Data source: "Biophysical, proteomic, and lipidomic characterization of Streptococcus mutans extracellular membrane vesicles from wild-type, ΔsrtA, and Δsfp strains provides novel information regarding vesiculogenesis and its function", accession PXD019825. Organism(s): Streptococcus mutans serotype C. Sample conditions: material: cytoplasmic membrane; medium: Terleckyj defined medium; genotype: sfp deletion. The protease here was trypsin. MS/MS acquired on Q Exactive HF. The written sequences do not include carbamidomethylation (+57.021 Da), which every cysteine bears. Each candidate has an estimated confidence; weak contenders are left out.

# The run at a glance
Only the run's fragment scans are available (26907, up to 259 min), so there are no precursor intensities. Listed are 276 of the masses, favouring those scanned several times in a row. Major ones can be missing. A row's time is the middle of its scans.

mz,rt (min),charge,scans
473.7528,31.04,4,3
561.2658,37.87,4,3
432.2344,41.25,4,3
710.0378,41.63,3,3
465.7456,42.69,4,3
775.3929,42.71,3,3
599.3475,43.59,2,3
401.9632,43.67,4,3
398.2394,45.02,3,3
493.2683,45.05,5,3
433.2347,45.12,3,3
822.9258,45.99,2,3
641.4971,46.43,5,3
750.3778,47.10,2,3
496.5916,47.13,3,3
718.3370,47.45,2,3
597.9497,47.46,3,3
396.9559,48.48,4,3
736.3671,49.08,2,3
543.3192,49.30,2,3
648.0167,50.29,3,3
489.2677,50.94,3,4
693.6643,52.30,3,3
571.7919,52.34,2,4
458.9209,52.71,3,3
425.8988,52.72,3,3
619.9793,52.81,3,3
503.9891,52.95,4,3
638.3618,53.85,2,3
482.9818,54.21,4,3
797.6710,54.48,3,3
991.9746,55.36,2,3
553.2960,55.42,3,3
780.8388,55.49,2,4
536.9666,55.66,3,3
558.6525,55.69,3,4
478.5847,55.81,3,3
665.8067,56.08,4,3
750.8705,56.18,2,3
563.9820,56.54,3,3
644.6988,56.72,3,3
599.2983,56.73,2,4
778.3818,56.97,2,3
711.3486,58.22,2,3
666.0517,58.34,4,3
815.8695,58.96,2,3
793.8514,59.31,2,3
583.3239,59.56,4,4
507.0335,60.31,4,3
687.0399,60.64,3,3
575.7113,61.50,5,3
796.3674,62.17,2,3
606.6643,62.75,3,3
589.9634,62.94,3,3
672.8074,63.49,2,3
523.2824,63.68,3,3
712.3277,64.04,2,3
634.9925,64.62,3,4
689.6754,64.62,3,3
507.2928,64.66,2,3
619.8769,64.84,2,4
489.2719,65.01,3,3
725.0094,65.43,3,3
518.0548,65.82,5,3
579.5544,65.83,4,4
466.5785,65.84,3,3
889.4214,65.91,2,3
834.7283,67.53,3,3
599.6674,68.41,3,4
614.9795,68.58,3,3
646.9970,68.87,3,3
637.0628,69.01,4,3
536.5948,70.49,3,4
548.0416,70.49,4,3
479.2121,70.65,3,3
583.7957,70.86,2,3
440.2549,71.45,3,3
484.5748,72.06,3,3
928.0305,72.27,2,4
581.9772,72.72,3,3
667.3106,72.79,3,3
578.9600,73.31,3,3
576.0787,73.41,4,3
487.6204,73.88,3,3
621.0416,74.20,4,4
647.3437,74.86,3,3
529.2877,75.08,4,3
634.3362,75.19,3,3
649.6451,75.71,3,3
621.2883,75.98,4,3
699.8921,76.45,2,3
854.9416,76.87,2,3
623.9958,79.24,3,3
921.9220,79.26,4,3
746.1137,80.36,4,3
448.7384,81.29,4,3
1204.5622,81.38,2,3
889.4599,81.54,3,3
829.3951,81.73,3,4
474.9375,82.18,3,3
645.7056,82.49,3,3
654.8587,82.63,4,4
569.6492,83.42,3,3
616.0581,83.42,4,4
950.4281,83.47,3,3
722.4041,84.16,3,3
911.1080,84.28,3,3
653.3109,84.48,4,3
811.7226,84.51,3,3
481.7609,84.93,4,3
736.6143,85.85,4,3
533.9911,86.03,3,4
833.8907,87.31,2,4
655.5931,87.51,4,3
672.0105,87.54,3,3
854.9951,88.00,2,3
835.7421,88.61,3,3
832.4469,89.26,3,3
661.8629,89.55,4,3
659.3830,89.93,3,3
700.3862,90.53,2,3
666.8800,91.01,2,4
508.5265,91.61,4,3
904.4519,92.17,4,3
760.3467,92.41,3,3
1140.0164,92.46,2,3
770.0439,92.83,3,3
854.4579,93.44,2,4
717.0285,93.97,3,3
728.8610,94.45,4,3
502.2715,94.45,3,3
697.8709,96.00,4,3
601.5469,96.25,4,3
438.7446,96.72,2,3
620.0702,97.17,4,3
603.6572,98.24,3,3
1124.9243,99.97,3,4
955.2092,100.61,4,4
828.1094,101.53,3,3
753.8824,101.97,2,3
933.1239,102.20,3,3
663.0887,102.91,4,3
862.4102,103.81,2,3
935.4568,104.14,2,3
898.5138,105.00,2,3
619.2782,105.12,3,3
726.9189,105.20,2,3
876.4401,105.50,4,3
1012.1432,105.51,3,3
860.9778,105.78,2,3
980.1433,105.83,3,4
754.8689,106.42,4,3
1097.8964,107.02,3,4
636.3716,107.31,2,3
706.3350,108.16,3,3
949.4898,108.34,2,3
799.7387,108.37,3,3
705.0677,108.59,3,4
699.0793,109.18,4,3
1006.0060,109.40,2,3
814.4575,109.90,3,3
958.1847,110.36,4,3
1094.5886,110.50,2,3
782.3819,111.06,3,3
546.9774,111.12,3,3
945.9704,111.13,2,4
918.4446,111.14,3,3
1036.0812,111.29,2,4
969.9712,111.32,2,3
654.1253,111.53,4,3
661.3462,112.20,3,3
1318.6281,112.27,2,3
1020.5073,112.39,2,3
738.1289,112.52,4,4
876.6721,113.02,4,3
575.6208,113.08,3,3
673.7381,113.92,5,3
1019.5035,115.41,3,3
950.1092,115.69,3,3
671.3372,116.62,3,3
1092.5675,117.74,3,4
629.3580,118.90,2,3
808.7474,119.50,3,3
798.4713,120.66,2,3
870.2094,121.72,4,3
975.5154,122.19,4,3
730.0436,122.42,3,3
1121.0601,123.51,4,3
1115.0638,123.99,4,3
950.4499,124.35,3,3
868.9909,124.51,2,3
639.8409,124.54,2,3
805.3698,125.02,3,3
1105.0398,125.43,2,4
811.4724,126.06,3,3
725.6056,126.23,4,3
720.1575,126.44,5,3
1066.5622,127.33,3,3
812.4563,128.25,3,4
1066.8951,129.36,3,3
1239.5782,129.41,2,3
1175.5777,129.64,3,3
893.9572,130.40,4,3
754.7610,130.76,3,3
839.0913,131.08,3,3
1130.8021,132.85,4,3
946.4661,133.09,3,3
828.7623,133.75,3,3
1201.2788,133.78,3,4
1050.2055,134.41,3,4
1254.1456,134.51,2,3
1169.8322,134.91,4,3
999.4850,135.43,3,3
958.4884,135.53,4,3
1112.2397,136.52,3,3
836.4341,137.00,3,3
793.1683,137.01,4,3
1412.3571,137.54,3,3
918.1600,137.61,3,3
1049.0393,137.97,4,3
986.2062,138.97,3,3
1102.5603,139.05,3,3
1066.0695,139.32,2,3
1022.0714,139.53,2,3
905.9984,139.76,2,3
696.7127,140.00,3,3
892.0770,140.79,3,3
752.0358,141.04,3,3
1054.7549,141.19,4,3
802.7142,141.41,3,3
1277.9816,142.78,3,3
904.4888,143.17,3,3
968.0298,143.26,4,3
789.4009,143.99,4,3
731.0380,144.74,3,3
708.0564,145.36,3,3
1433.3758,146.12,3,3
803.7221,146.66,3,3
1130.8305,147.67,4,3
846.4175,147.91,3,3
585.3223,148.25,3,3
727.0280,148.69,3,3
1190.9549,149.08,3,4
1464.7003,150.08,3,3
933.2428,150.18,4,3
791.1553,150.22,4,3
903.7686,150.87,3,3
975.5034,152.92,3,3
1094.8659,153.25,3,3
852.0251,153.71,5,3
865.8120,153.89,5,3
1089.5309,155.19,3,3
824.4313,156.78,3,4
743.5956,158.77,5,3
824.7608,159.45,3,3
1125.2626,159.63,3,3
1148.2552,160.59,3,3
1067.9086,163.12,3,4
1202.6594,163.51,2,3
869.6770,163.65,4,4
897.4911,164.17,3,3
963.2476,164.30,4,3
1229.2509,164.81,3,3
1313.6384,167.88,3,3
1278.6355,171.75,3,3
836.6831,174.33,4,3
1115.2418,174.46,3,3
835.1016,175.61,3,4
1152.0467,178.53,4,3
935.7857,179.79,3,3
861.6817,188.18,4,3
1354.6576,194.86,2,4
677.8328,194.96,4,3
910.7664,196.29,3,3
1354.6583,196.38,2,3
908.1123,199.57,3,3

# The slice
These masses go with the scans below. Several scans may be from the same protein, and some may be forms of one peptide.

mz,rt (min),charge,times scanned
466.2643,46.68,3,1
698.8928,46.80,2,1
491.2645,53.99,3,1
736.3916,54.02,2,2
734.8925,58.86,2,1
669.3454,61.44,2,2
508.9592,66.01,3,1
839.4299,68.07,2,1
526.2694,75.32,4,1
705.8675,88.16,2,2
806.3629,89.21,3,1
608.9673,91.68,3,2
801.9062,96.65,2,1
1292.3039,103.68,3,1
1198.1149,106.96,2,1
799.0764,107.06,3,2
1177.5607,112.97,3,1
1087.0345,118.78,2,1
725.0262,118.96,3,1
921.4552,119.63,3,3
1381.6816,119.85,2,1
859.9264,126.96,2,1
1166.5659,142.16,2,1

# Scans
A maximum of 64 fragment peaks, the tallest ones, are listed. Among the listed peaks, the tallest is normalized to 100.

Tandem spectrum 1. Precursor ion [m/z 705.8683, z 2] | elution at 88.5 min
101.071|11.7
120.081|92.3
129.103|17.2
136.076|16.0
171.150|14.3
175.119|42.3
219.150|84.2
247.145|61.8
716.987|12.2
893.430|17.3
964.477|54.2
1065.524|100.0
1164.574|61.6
Assigned peaks: 175.12 [y1], 893.43 [y7], 964.48 [y8], 1065.52 [y9], 247.15 [b2], 219.15 [a2], 120.08 [imm. F]
Assignment: FVVTAEEFAELR (confidence 90%)
Source protein: Phosphoribosylformylglycinamidine synthase, (FGAM synthase) (purL, Q8DWL5)

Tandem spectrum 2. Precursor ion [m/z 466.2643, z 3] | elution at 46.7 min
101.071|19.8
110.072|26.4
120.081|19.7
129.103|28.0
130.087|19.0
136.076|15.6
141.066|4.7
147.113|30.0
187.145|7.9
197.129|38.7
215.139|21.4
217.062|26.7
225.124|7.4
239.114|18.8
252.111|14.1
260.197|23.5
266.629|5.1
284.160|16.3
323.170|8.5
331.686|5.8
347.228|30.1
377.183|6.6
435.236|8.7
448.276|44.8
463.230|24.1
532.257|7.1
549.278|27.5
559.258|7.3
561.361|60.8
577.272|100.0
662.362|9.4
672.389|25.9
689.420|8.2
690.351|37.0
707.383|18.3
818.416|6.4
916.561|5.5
Assigned peaks: 147.11 [y1], 260.20 [y2], 347.23 [y3], 448.28 [y4], 561.36 [y5], 689.42 [y6], 129.10 [y1-H2O], 130.09 [y1-NH3], 672.39 [y6-NH3], 225.12 [b2-H2O], 463.23 [b4-H2O], 577.27 [b5-H2O], 690.35 [b6-H2O], 818.42 [b7-H2O], 215.14 [a2], 239.11 [internal-TH], 252.11 [internal-HN], 101.07 [imm. Q], 110.07 [imm. H]
Assignment: ELTHNLQLTSLK (confidence 99%)
Source protein: Phosphoribosylformylglycinamidine synthase, (FGAM synthase) (purL, Q8DWL5)

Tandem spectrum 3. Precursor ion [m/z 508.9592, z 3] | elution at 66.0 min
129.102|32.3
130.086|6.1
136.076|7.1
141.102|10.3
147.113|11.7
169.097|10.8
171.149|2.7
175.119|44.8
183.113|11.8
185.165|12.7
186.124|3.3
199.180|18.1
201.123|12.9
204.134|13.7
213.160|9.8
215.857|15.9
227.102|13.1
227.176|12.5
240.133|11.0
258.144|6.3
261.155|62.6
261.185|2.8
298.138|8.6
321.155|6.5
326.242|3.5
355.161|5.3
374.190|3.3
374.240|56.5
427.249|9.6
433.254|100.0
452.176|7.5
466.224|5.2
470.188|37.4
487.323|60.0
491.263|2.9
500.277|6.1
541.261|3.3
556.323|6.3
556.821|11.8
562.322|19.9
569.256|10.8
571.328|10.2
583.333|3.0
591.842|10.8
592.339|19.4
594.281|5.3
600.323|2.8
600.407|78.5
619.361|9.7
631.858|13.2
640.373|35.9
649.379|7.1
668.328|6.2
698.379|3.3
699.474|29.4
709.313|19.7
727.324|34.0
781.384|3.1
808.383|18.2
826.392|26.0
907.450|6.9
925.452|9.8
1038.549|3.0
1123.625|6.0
Assigned peaks: 147.11 [y1], 204.13 [y2], 261.16 [y3], 374.24 [y4], 487.32 [y5], 600.41 [y6], 699.47 [y7], 258.14 [b2], 727.32 [b7], 826.39 [b8], 925.45 [b9], 1038.55 [b10], 129.10 [y1-H2O], 130.09 [y1-NH3], 186.12 [y2-H2O], 240.13 [b2-H2O], 169.10 [b3-H2O++], 466.22 [b4-H2O], 594.28 [b6-H2O], 298.14 [b6-NH3++], 709.31 [b7-H2O], 355.16 [b7-H2O++], 808.38 [b8-H2O], 907.45 [b9-H2O], 185.17 [internal-VI-CO], 199.18 [internal-IL-CO], 213.16 [internal-VI], 227.10 [internal-PE], 227.18 [internal-IL], 326.24 [internal-VIL], 470.19 [internal-PEAGD], 569.26 [internal-PEAGDV]
Assignment: EKPEAGDVVILLGGK (confidence 99%)
Source protein: Phosphoribosylformylglycinamidine synthase, (FGAM synthase) (purL, Q8DWL5)

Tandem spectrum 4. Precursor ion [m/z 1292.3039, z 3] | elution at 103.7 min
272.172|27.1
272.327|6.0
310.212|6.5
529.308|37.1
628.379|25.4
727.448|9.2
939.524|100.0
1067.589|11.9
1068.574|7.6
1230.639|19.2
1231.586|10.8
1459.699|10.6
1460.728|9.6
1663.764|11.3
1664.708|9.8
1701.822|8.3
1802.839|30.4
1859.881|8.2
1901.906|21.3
Assigned peaks: 272.17 [y2], 529.31 [y5], 628.38 [y6], 727.45 [y7], 939.52 [y9], 1067.59 [y10], 1230.64 [y11], 1459.70 [y13], 1701.82 [y15], 1802.84 [y16], 1901.91 [y17], 1231.59 [b11], 1663.76 [b15], 1859.88 [b17], 310.21 [internal-PVI]
Assignment: FDIDAIHQAGYTTETPVIVTNQNDYQPDVVGSLPR with an M+1 precursor (confidence 90%)
Source protein: PTS system sucrose-specific EIIBCA component (treP, A0AAX1K134)

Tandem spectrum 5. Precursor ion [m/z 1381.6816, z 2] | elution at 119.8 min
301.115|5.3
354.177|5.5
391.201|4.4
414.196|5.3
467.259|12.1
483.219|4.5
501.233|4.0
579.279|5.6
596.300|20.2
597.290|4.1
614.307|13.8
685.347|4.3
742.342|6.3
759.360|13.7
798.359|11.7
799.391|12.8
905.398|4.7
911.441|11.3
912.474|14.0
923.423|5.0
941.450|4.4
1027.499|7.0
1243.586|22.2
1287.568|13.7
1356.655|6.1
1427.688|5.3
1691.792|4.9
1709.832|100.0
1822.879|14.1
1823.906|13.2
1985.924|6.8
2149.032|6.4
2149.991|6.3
Assigned peaks: 685.35 [y5], 799.39 [y6], 912.47 [y7], 1027.50 [y8], 1243.59 [y10], 1356.66 [y11], 1427.69 [y12], 1709.83 [y15], 1822.88 [y16], 2149.03 [y18], 501.23 [b5], 614.31 [b6], 1691.79 [y15-H2O], 483.22 [b5-H2O], 596.30 [b6-H2O], 597.29 [b6-NH3], 759.36 [b7-H2O], 923.42 [b8-NH3], 354.18 [internal-PGQA], 414.20 [internal-GENI], 467.26 [internal-PGQAI]
Assignment: TVGENIYYIPGQAISEDINFDYIK (confidence 90%)
Source protein: Phosphoribosylformylglycinamidine synthase, (FGAM synthase) (purL, Q8DWL5)

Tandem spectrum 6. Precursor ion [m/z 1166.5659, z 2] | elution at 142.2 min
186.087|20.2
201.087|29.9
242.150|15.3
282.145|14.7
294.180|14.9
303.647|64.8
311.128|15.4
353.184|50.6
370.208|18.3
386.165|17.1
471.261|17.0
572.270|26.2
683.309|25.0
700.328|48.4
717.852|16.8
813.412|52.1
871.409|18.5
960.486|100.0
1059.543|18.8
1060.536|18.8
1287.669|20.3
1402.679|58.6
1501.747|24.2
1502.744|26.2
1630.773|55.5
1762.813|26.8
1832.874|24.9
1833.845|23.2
Assigned peaks: 294.18 [y2], 572.27 [y4], 700.33 [y5], 813.41 [y6], 960.49 [y7], 1059.54 [y8], 1287.67 [y10], 1402.68 [y11], 1501.75 [y12], 1630.77 [y13], 1832.87 [y15], 201.09 [b2], 386.17 [b4], 683.31 [b7-H2O], 186.09 [internal-QG], 242.15 [internal-IQ], 370.21 [internal-QGLA], 1502.74 [y12 isotope]
Assignment: AEQGLAMEVDDLVFIQDYFK with an M+1 precursor (confidence 99%)
Source protein: Phosphoribosylformylglycinamidine synthase, (FGAM synthase) (purL, Q8DWL5)

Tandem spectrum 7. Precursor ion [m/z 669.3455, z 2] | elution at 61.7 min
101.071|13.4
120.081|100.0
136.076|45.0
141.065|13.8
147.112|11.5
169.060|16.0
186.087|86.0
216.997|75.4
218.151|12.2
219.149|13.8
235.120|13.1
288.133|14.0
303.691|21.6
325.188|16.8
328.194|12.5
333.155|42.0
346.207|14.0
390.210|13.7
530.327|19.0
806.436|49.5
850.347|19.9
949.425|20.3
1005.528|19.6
Assigned peaks: 147.11 [y1], 218.15 [y2], 346.21 [y3], 530.33 [y5], 806.44 [y7], 1005.53 [y9], 186.09 [b2], 333.16 [b3], 328.19 [y3-H2O], 169.06 [b2-NH3], 101.07 [imm. Q], 120.08 [imm. F]
Assignment: ANFAQFEAIQAK (confidence 99%)
Source protein: Phosphoribosylformylglycinamidine synthase, (FGAM synthase) (purL, Q8DWL5)

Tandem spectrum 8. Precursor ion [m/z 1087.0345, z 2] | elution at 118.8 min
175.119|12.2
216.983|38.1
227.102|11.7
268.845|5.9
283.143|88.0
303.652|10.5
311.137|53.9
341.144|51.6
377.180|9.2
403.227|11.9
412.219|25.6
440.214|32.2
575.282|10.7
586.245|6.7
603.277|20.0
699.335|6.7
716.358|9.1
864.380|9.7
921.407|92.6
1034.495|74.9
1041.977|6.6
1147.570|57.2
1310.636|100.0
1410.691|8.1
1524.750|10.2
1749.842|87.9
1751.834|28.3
Assigned peaks: 175.12 [y1], 403.23 [y3], 864.38 [y7], 921.41 [y8], 1034.50 [y9], 1147.57 [y10], 1310.64 [y11], 1749.84 [y15], 311.14 [b2], 1524.75 [b13-NH3], 283.14 [a2], 227.10 [internal-PE], 341.14 [internal-PEN], 377.18 [internal-NVY], 440.21 [internal-PENV], 603.28 [internal-PENVY], 716.36 [internal-PENVYI]
Assignment: FYIPENVYIIGTMNDIDR (confidence 99%)
Source protein: Endonuclease (SMU_1485c, Q8DT81)

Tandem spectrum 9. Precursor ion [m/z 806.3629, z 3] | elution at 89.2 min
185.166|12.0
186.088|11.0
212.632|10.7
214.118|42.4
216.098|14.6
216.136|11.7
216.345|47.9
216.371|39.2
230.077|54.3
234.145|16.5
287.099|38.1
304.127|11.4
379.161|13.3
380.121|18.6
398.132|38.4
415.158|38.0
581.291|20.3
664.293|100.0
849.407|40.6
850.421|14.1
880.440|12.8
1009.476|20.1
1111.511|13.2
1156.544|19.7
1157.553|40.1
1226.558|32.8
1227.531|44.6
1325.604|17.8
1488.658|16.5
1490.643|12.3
Assigned peaks: 234.15 [y2], 664.29 [y6], 849.41 [y8], 1111.51 [y10], 1325.60 [y12], 1488.66 [y13], 230.08 [b2], 287.10 [b3], 415.16 [b4], 216.14 [y2-H2O], 398.13 [b4-NH3], 186.09 [internal-GQ], 216.10 [internal-SQ], 379.16 [internal-SQY]
Assignment: DNGQIWSQYVDFDGKPSMDSK (confidence 99%)
Source protein: Phosphoribosylformylglycinamidine synthase, (FGAM synthase) (purL, Q8DWL5)

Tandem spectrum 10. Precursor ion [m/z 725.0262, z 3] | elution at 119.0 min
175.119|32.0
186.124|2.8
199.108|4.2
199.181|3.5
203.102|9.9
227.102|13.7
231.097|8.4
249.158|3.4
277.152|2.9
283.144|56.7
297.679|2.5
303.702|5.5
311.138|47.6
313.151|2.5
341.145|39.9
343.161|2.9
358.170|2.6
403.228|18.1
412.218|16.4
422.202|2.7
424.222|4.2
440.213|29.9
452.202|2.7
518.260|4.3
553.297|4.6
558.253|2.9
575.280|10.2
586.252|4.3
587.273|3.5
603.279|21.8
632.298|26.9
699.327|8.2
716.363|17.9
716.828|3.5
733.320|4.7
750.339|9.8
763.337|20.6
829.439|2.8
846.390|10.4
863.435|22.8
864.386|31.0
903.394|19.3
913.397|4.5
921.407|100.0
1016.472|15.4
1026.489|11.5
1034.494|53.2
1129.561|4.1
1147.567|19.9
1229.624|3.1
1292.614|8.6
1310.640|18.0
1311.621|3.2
The same neutral mass as scan 8, in a different charge state and at about the same time. Shared peaks include that scan's b2, y1, y3, y7, y8, y9, y10 and y11.
Assigned peaks: 175.12 [y1], 403.23 [y3], 518.26 [y4], 632.30 [y5], 763.34 [y6], 864.39 [y7], 921.41 [y8], 1034.49 [y9], 1147.57 [y10], 1310.64 [y11], 311.14 [b2], 424.22 [b3], 863.44 [b7], 1026.49 [b8], 903.39 [y8-H2O], 452.20 [y8-H2O++], 1016.47 [y9-H2O], 1129.56 [y10-H2O], 283.14 [a2], 199.11 [internal-PE-CO], 227.10 [internal-PE], 249.16 [internal-YI-CO], 277.15 [internal-YI], 341.15 [internal-PEN], 343.16 [internal-ENV], 440.21 [internal-PENV], 603.28 [internal-PENVY], 716.36 [internal-PENVYI]
Assignment: FYIPENVYIIGTMNDIDR (confidence 99%)
Source protein: Endonuclease (SMU_1485c, Q8DT81)

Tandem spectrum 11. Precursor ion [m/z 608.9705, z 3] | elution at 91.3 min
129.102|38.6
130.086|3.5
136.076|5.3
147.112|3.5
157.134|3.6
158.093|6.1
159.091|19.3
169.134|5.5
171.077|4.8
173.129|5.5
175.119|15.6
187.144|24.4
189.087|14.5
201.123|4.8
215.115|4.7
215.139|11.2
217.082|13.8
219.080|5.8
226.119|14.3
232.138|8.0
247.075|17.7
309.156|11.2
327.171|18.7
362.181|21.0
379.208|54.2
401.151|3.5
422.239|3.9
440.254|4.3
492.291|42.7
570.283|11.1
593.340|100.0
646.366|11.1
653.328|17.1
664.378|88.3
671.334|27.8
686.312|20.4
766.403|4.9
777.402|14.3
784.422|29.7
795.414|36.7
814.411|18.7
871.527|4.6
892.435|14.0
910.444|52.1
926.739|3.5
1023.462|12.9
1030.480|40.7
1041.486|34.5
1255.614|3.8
Assigned peaks: 175.12 [y1], 232.14 [y2], 379.21 [y3], 492.29 [y4], 593.34 [y5], 664.38 [y6], 795.41 [y7], 910.44 [y8], 1041.49 [y9], 1255.61 [y11], 217.08 [b2], 570.28 [b5], 671.33 [b6], 784.42 [b7], 1030.48 [b9], 158.09 [y1-NH3], 215.12 [y2-NH3], 362.18 [y3-NH3], 646.37 [y6-H2O], 777.40 [y7-H2O], 892.44 [y8-H2O], 1023.46 [y9-H2O], 327.17 [b3-H2O], 653.33 [b6-H2O], 766.40 [b7-H2O], 189.09 [a2], 187.14 [internal-TL-CO], 215.14 [internal-TL], 219.08 [internal-MD-CO], 226.12 [internal-PQ], 247.08 [internal-MD], 686.31 [internal-PQTLMD]
Assignment: SEKPQTLMDMATIFGR (confidence 99%)
Source protein: Phosphoribosylformylglycinamidine synthase, (FGAM synthase) (purL, Q8DWL5)

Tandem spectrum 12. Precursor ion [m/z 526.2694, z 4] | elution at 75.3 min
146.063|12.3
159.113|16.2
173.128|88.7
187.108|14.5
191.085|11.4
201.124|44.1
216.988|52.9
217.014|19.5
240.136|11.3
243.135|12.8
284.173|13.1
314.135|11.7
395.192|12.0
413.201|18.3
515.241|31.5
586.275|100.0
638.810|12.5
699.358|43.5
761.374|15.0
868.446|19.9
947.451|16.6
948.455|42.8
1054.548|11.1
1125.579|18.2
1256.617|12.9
Assigned peaks: 284.17 [y2], 515.24 [y4], 586.28 [y5], 699.36 [y6], 1256.62 [b12], 191.09 [a2]
Assignment: MSVVVRPSDVDAFIAACHK (confidence 80%); or M(+15.99)AVVVRPSDVDAFIAACHK (confidence 10%)
Source protein: a variant or close relative of Phosphoribosylformylglycinamidine synthase, (FGAM synthase) (purL, Q8DWL5), if the peptide is right

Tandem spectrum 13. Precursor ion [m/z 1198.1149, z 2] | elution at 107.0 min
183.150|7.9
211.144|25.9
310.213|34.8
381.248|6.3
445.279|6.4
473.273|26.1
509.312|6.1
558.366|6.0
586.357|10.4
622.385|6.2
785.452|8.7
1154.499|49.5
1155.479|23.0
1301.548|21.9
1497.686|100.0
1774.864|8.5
Assigned peaks: 1154.50 [y11], 1301.55 [y12], 1497.69 [y14], 622.39 [b6], 785.45 [b7], 211.14 [internal-PL], 310.21 [internal-PLV], 473.27 [internal-PLVY], 586.36 [internal-PLVYI]
Assignment: IAQPLVYIPVFPGSNSEYDSAK (confidence 60%); or another sequence or form (confidence 40%)
Source protein: Phosphoribosylformylglycinamidine synthase, (FGAM synthase) (purL, Q8DWL5), if the peptide is right

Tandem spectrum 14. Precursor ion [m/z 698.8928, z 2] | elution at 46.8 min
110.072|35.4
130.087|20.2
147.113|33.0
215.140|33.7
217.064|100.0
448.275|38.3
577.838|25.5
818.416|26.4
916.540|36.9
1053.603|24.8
Assigned peaks: 147.11 [y1], 448.28 [y4], 916.54 [y8], 1053.60 [y9], 577.84 [y10++], 130.09 [y1-NH3], 818.42 [b7-H2O], 215.14 [a2], 110.07 [imm. H]
Assignment: ELTHNLQLTSLK (confidence 90%)
Source protein: Phosphoribosylformylglycinamidine synthase, (FGAM synthase) (purL, Q8DWL5)

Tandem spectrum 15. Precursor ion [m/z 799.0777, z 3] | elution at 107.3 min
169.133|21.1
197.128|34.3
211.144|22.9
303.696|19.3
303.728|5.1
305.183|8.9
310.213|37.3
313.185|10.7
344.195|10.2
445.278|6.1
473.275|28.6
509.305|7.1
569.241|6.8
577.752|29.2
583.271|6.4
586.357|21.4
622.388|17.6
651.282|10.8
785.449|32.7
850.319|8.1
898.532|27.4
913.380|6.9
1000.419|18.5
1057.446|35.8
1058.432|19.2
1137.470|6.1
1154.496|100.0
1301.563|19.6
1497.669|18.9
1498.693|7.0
Assigned peaks: 305.18 [y3], 583.27 [y5], 913.38 [y8], 1000.42 [y9], 1057.45 [y10], 1154.50 [y11], 577.75 [y11++], 1301.56 [y12], 651.28 [y12++], 1497.67 [y14], 313.19 [b3], 622.39 [b6], 785.45 [b7], 898.53 [b8], 1137.47 [y11-NH3], 569.24 [y11-NH3++], 169.13 [internal-PV-CO], 197.13 [internal-PV], 211.14 [internal-PL], 310.21 [internal-PLV], 344.20 [internal-PVF], 473.28 [internal-PLVY], 586.36 [internal-PLVYI]
Assignment: IAQPLVYIPVFPGSNSEYDSAK (confidence 99%)
Source protein: Phosphoribosylformylglycinamidine synthase, (FGAM synthase) (purL, Q8DWL5)

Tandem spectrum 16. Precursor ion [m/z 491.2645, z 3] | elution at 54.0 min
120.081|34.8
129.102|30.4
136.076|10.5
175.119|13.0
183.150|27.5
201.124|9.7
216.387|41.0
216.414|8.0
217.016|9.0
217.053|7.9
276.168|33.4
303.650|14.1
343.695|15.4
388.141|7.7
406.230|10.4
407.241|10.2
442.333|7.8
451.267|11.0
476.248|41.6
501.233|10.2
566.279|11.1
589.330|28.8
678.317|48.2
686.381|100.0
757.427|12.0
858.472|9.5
Assigned peaks: 175.12 [y1], 276.17 [y2], 476.25 [y4], 589.33 [y5], 686.38 [y6], 343.70 [y6++], 757.43 [y7], 858.47 [y8], 201.12 [b2], 501.23 [b6]
Assignment: ISGAGDITAPIAETR (confidence 99%)
Source protein: Phosphoribosylformylglycinamidine synthase, (FGAM synthase) (purL, Q8DWL5)

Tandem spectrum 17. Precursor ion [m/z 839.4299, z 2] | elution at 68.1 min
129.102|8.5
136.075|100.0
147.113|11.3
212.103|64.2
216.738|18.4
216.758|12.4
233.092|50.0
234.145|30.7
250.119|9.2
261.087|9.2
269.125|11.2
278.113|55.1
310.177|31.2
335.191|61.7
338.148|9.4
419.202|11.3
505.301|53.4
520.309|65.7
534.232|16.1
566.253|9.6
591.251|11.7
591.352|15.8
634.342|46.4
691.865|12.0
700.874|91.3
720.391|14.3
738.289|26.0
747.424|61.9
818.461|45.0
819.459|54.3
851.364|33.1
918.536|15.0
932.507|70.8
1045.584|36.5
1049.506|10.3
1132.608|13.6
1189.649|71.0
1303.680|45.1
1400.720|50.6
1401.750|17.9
Assigned peaks: 147.11 [y1], 234.15 [y2], 335.19 [y3], 505.30 [y5], 634.34 [y6], 747.42 [y7], 818.46 [y8], 932.51 [y9], 1045.58 [y10], 1132.61 [y11], 1189.65 [y12], 1303.68 [y13], 1400.72 [y14], 700.87 [y14++], 278.11 [b2], 129.10 [y1-H2O], 691.87 [y14-H2O++], 261.09 [b2-NH3], 250.12 [a2], 212.10 [internal-NP], 269.13 [internal-PNG], 136.08 [imm. Y]
Assignment: YNPNGSLNAIEGITSK (confidence 99%)
Source protein: Phosphoribosylformylglycinamidine synthase, (FGAM synthase) (purL, Q8DWL5)

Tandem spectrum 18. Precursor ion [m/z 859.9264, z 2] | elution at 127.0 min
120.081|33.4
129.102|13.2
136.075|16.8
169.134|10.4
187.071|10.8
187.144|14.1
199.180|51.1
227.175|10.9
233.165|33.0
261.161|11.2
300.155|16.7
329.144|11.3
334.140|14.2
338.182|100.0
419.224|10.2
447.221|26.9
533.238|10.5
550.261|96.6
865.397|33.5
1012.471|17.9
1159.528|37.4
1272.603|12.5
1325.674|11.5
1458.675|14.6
Assigned peaks: 338.18 [y2], 550.26 [y4], 865.40 [y7], 1012.47 [y8], 1159.53 [y9], 1272.60 [y10], 1458.68 [y12], 261.16 [b2], 447.22 [b4], 533.24 [y4-NH3], 233.17 [a2], 419.22 [a4], 187.07 [internal-GE], 300.16 [internal-GEL], 334.14 [internal-FGE], 120.08 [imm. F], 136.08 [imm. Y]
Assignment: IFGELFFSIDPDYR (confidence 99%)
Source protein: Endonuclease (SMU_1485c, Q8DT81)

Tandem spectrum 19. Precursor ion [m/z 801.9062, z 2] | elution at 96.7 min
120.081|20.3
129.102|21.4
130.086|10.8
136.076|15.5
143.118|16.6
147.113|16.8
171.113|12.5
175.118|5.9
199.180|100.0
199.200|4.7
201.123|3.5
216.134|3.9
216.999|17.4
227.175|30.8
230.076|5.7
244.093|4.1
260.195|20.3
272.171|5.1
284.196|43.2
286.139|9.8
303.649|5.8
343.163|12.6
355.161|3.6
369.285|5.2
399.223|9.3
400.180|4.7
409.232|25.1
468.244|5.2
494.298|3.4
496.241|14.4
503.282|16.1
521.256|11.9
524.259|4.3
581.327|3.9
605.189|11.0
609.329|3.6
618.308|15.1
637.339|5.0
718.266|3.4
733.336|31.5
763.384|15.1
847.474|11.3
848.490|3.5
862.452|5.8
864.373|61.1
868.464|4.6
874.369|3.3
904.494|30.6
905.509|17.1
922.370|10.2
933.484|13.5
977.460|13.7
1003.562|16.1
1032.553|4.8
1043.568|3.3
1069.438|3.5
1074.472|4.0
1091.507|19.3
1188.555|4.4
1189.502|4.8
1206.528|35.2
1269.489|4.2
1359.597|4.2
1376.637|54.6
Assigned peaks: 147.11 [y1], 260.20 [y2], 503.28 [y4], 618.31 [y5], 733.34 [y6], 864.37 [y7], 977.46 [y8], 1091.51 [y9], 1206.53 [y10], 1376.64 [y12], 227.18 [b2], 284.20 [b3], 129.10 [y1-H2O], 130.09 [y1-NH3], 1074.47 [y9-NH3], 1189.50 [y10-NH3], 1359.60 [y12-NH3], 494.30 [b5-H2O], 609.33 [b6-NH3], 199.18 [a2], 143.12 [internal-IG-CO], 171.11 [internal-IG], 230.08 [internal-DN], 244.09 [internal-NE], 286.14 [internal-GLD], 343.16 [internal-LDN], 399.22 [internal-IGLD], 400.18 [internal-GLDN]
Assignment: LIGLDNLMDDNEIK (confidence 99%)
Source protein: PTS sugar transporter subunit IIB (rmpB, Q93DB0)

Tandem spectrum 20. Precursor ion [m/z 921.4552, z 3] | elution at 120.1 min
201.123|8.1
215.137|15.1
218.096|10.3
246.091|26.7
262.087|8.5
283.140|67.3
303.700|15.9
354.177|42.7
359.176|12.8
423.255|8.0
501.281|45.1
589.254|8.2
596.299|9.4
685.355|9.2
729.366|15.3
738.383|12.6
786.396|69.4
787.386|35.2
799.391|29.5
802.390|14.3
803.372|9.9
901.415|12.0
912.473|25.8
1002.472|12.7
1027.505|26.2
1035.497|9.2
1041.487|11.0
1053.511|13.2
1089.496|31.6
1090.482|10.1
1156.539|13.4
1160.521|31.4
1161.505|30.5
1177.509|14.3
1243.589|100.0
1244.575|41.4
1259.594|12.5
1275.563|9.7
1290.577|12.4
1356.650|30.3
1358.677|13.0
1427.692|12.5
Same neutral mass as scan 5, at another charge and at about the same time. The peaks in common include that scan's y5, y6, y7, y8, y10, y11 and y12.
Assigned peaks: 423.26 [y3], 685.36 [y5], 799.39 [y6], 912.47 [y7], 1027.51 [y8], 1156.54 [y9], 1243.59 [y10], 1356.65 [y11], 1427.69 [y12], 201.12 [b2], 1053.51 [b9], 1244.58 [y21-NH3++], 596.30 [b6-H2O], 1035.50 [b9-H2O], 283.14 [internal-PGQ], 354.18 [internal-PGQA]
Assignment: TVGENIYYIPGQAISEDINFDYIK (confidence 90%)
Source protein: Phosphoribosylformylglycinamidine synthase, (FGAM synthase) (purL, Q8DWL5)
Probably mixed in: NMITGAAQM(+15.99)DGAILVVASTDGPMPQTR, charge 3, m/z 921.12; its peaks: 246.09 [b2], 729.37 [y6], 901.42 [y8], 1089.50 [y10], 1160.52 [y11], 1259.59 [y12], 1290.58 [b13]

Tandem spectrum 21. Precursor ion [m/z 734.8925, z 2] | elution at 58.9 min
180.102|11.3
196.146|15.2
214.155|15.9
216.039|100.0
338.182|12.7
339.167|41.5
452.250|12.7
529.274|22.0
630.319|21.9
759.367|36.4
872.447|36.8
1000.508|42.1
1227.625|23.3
Assigned peaks: 529.27 [y5], 630.32 [y6], 759.37 [y7], 872.45 [y8], 1000.51 [y9], 1227.63 [y11], 338.18 [b3-H2O], 339.17 [b3-NH3], 452.25 [b4-NH3], 214.16 [a2]
Assignment: QINLQIETPEAGR (confidence 99%)
Source protein: RNA-binding protein KhpB (khpB, Q8DVX2)

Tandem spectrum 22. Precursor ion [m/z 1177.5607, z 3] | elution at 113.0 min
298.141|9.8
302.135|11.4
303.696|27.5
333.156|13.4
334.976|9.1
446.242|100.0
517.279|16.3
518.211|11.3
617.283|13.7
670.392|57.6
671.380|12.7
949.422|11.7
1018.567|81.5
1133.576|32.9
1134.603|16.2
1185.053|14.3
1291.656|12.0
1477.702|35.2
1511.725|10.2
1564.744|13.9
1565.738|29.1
Assigned peaks: -
Assignment: no confident match

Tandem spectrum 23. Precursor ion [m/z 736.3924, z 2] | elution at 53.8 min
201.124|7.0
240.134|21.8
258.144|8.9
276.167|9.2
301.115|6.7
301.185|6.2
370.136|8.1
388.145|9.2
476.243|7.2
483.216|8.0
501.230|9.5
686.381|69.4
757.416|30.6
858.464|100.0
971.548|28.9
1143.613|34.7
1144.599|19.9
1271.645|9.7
The same neutral mass as scan 16, at another charge and at about the same time. Shared peaks include scan 16's b2, b6, y2, y4, y6, y7 and y8.
Assigned peaks: 276.17 [y2], 476.24 [y4], 686.38 [y6], 757.42 [y7], 858.46 [y8], 971.55 [y9], 1143.61 [y11], 1271.65 [y13], 201.12 [b2], 258.14 [b3], 501.23 [b6], 240.13 [b3-H2O], 483.22 [b6-H2O], 301.12 [internal-GAGD]
Assignment: ISGAGDITAPIAETR (confidence 99%)
Source protein: Phosphoribosylformylglycinamidine synthase, (FGAM synthase) (purL, Q8DWL5)

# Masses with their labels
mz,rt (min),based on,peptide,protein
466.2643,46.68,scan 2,ELTHNLQLTSLK,purL
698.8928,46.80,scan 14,ELTHNLQLTSLK,purL
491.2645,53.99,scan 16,ISGAGDITAPIAETR,purL
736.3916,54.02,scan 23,ISGAGDITAPIAETR,purL
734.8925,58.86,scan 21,QINLQIETPEAGR,khpB
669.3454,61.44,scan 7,ANFAQFEAIQAK,purL
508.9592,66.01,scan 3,EKPEAGDVVILLGGK,purL
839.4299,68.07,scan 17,YNPNGSLNAIEGITSK,purL
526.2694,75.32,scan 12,MSVVVRPSDVDAFIAACHK (uncertain),"a variant or close relative of purL, if the peptide is right"
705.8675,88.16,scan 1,FVVTAEEFAELR,purL
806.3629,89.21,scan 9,DNGQIWSQYVDFDGKPSMDSK,purL
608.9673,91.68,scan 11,SEKPQTLMDMATIFGR,purL
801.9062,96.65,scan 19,LIGLDNLMDDNEIK,rmpB
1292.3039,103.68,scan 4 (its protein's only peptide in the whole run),FDIDAIHQAGYTTETPVIVTNQNDYQPDVVGSLPR with an M+1 precursor,treP (rests on one peptide)
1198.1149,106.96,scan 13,IAQPLVYIPVFPGSNSEYDSAK (uncertain),"purL, if the peptide is right"
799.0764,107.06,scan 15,IAQPLVYIPVFPGSNSEYDSAK,purL
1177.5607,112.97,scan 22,unassigned,-
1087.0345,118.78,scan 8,FYIPENVYIIGTMNDIDR,Endonuclease (Q8DT81)
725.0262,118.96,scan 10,FYIPENVYIIGTMNDIDR,Endonuclease (Q8DT81)
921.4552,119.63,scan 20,TVGENIYYIPGQAISEDINFDYIK,purL
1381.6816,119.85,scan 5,TVGENIYYIPGQAISEDINFDYIK,purL
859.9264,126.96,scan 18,IFGELFFSIDPDYR,Endonuclease (Q8DT81)
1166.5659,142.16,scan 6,AEQGLAMEVDDLVFIQDYFK with an M+1 precursor,purL

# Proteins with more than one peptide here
- Scans 1, 2, 3, 5, 6, 7, 9, 11, 14, 15, 16, 17, 20 and 23: 11 peptides of Phosphoribosylformylglycinamidine synthase, (FGAM synthase) (purL, Q8DWL5). These scans cover residues 23-34, 185-204, 266-281, 361-375, 436-450, 817-852, 974-995 and 1152-1200 of its 1241 residues. Scans 12 and 13 may belong here too.
- Scans 8, 10 and 18: 2 peptides of Endonuclease (SMU_1485c, Q8DT81). These scans cover residues 395-408 and 428-445 of its 567 residues.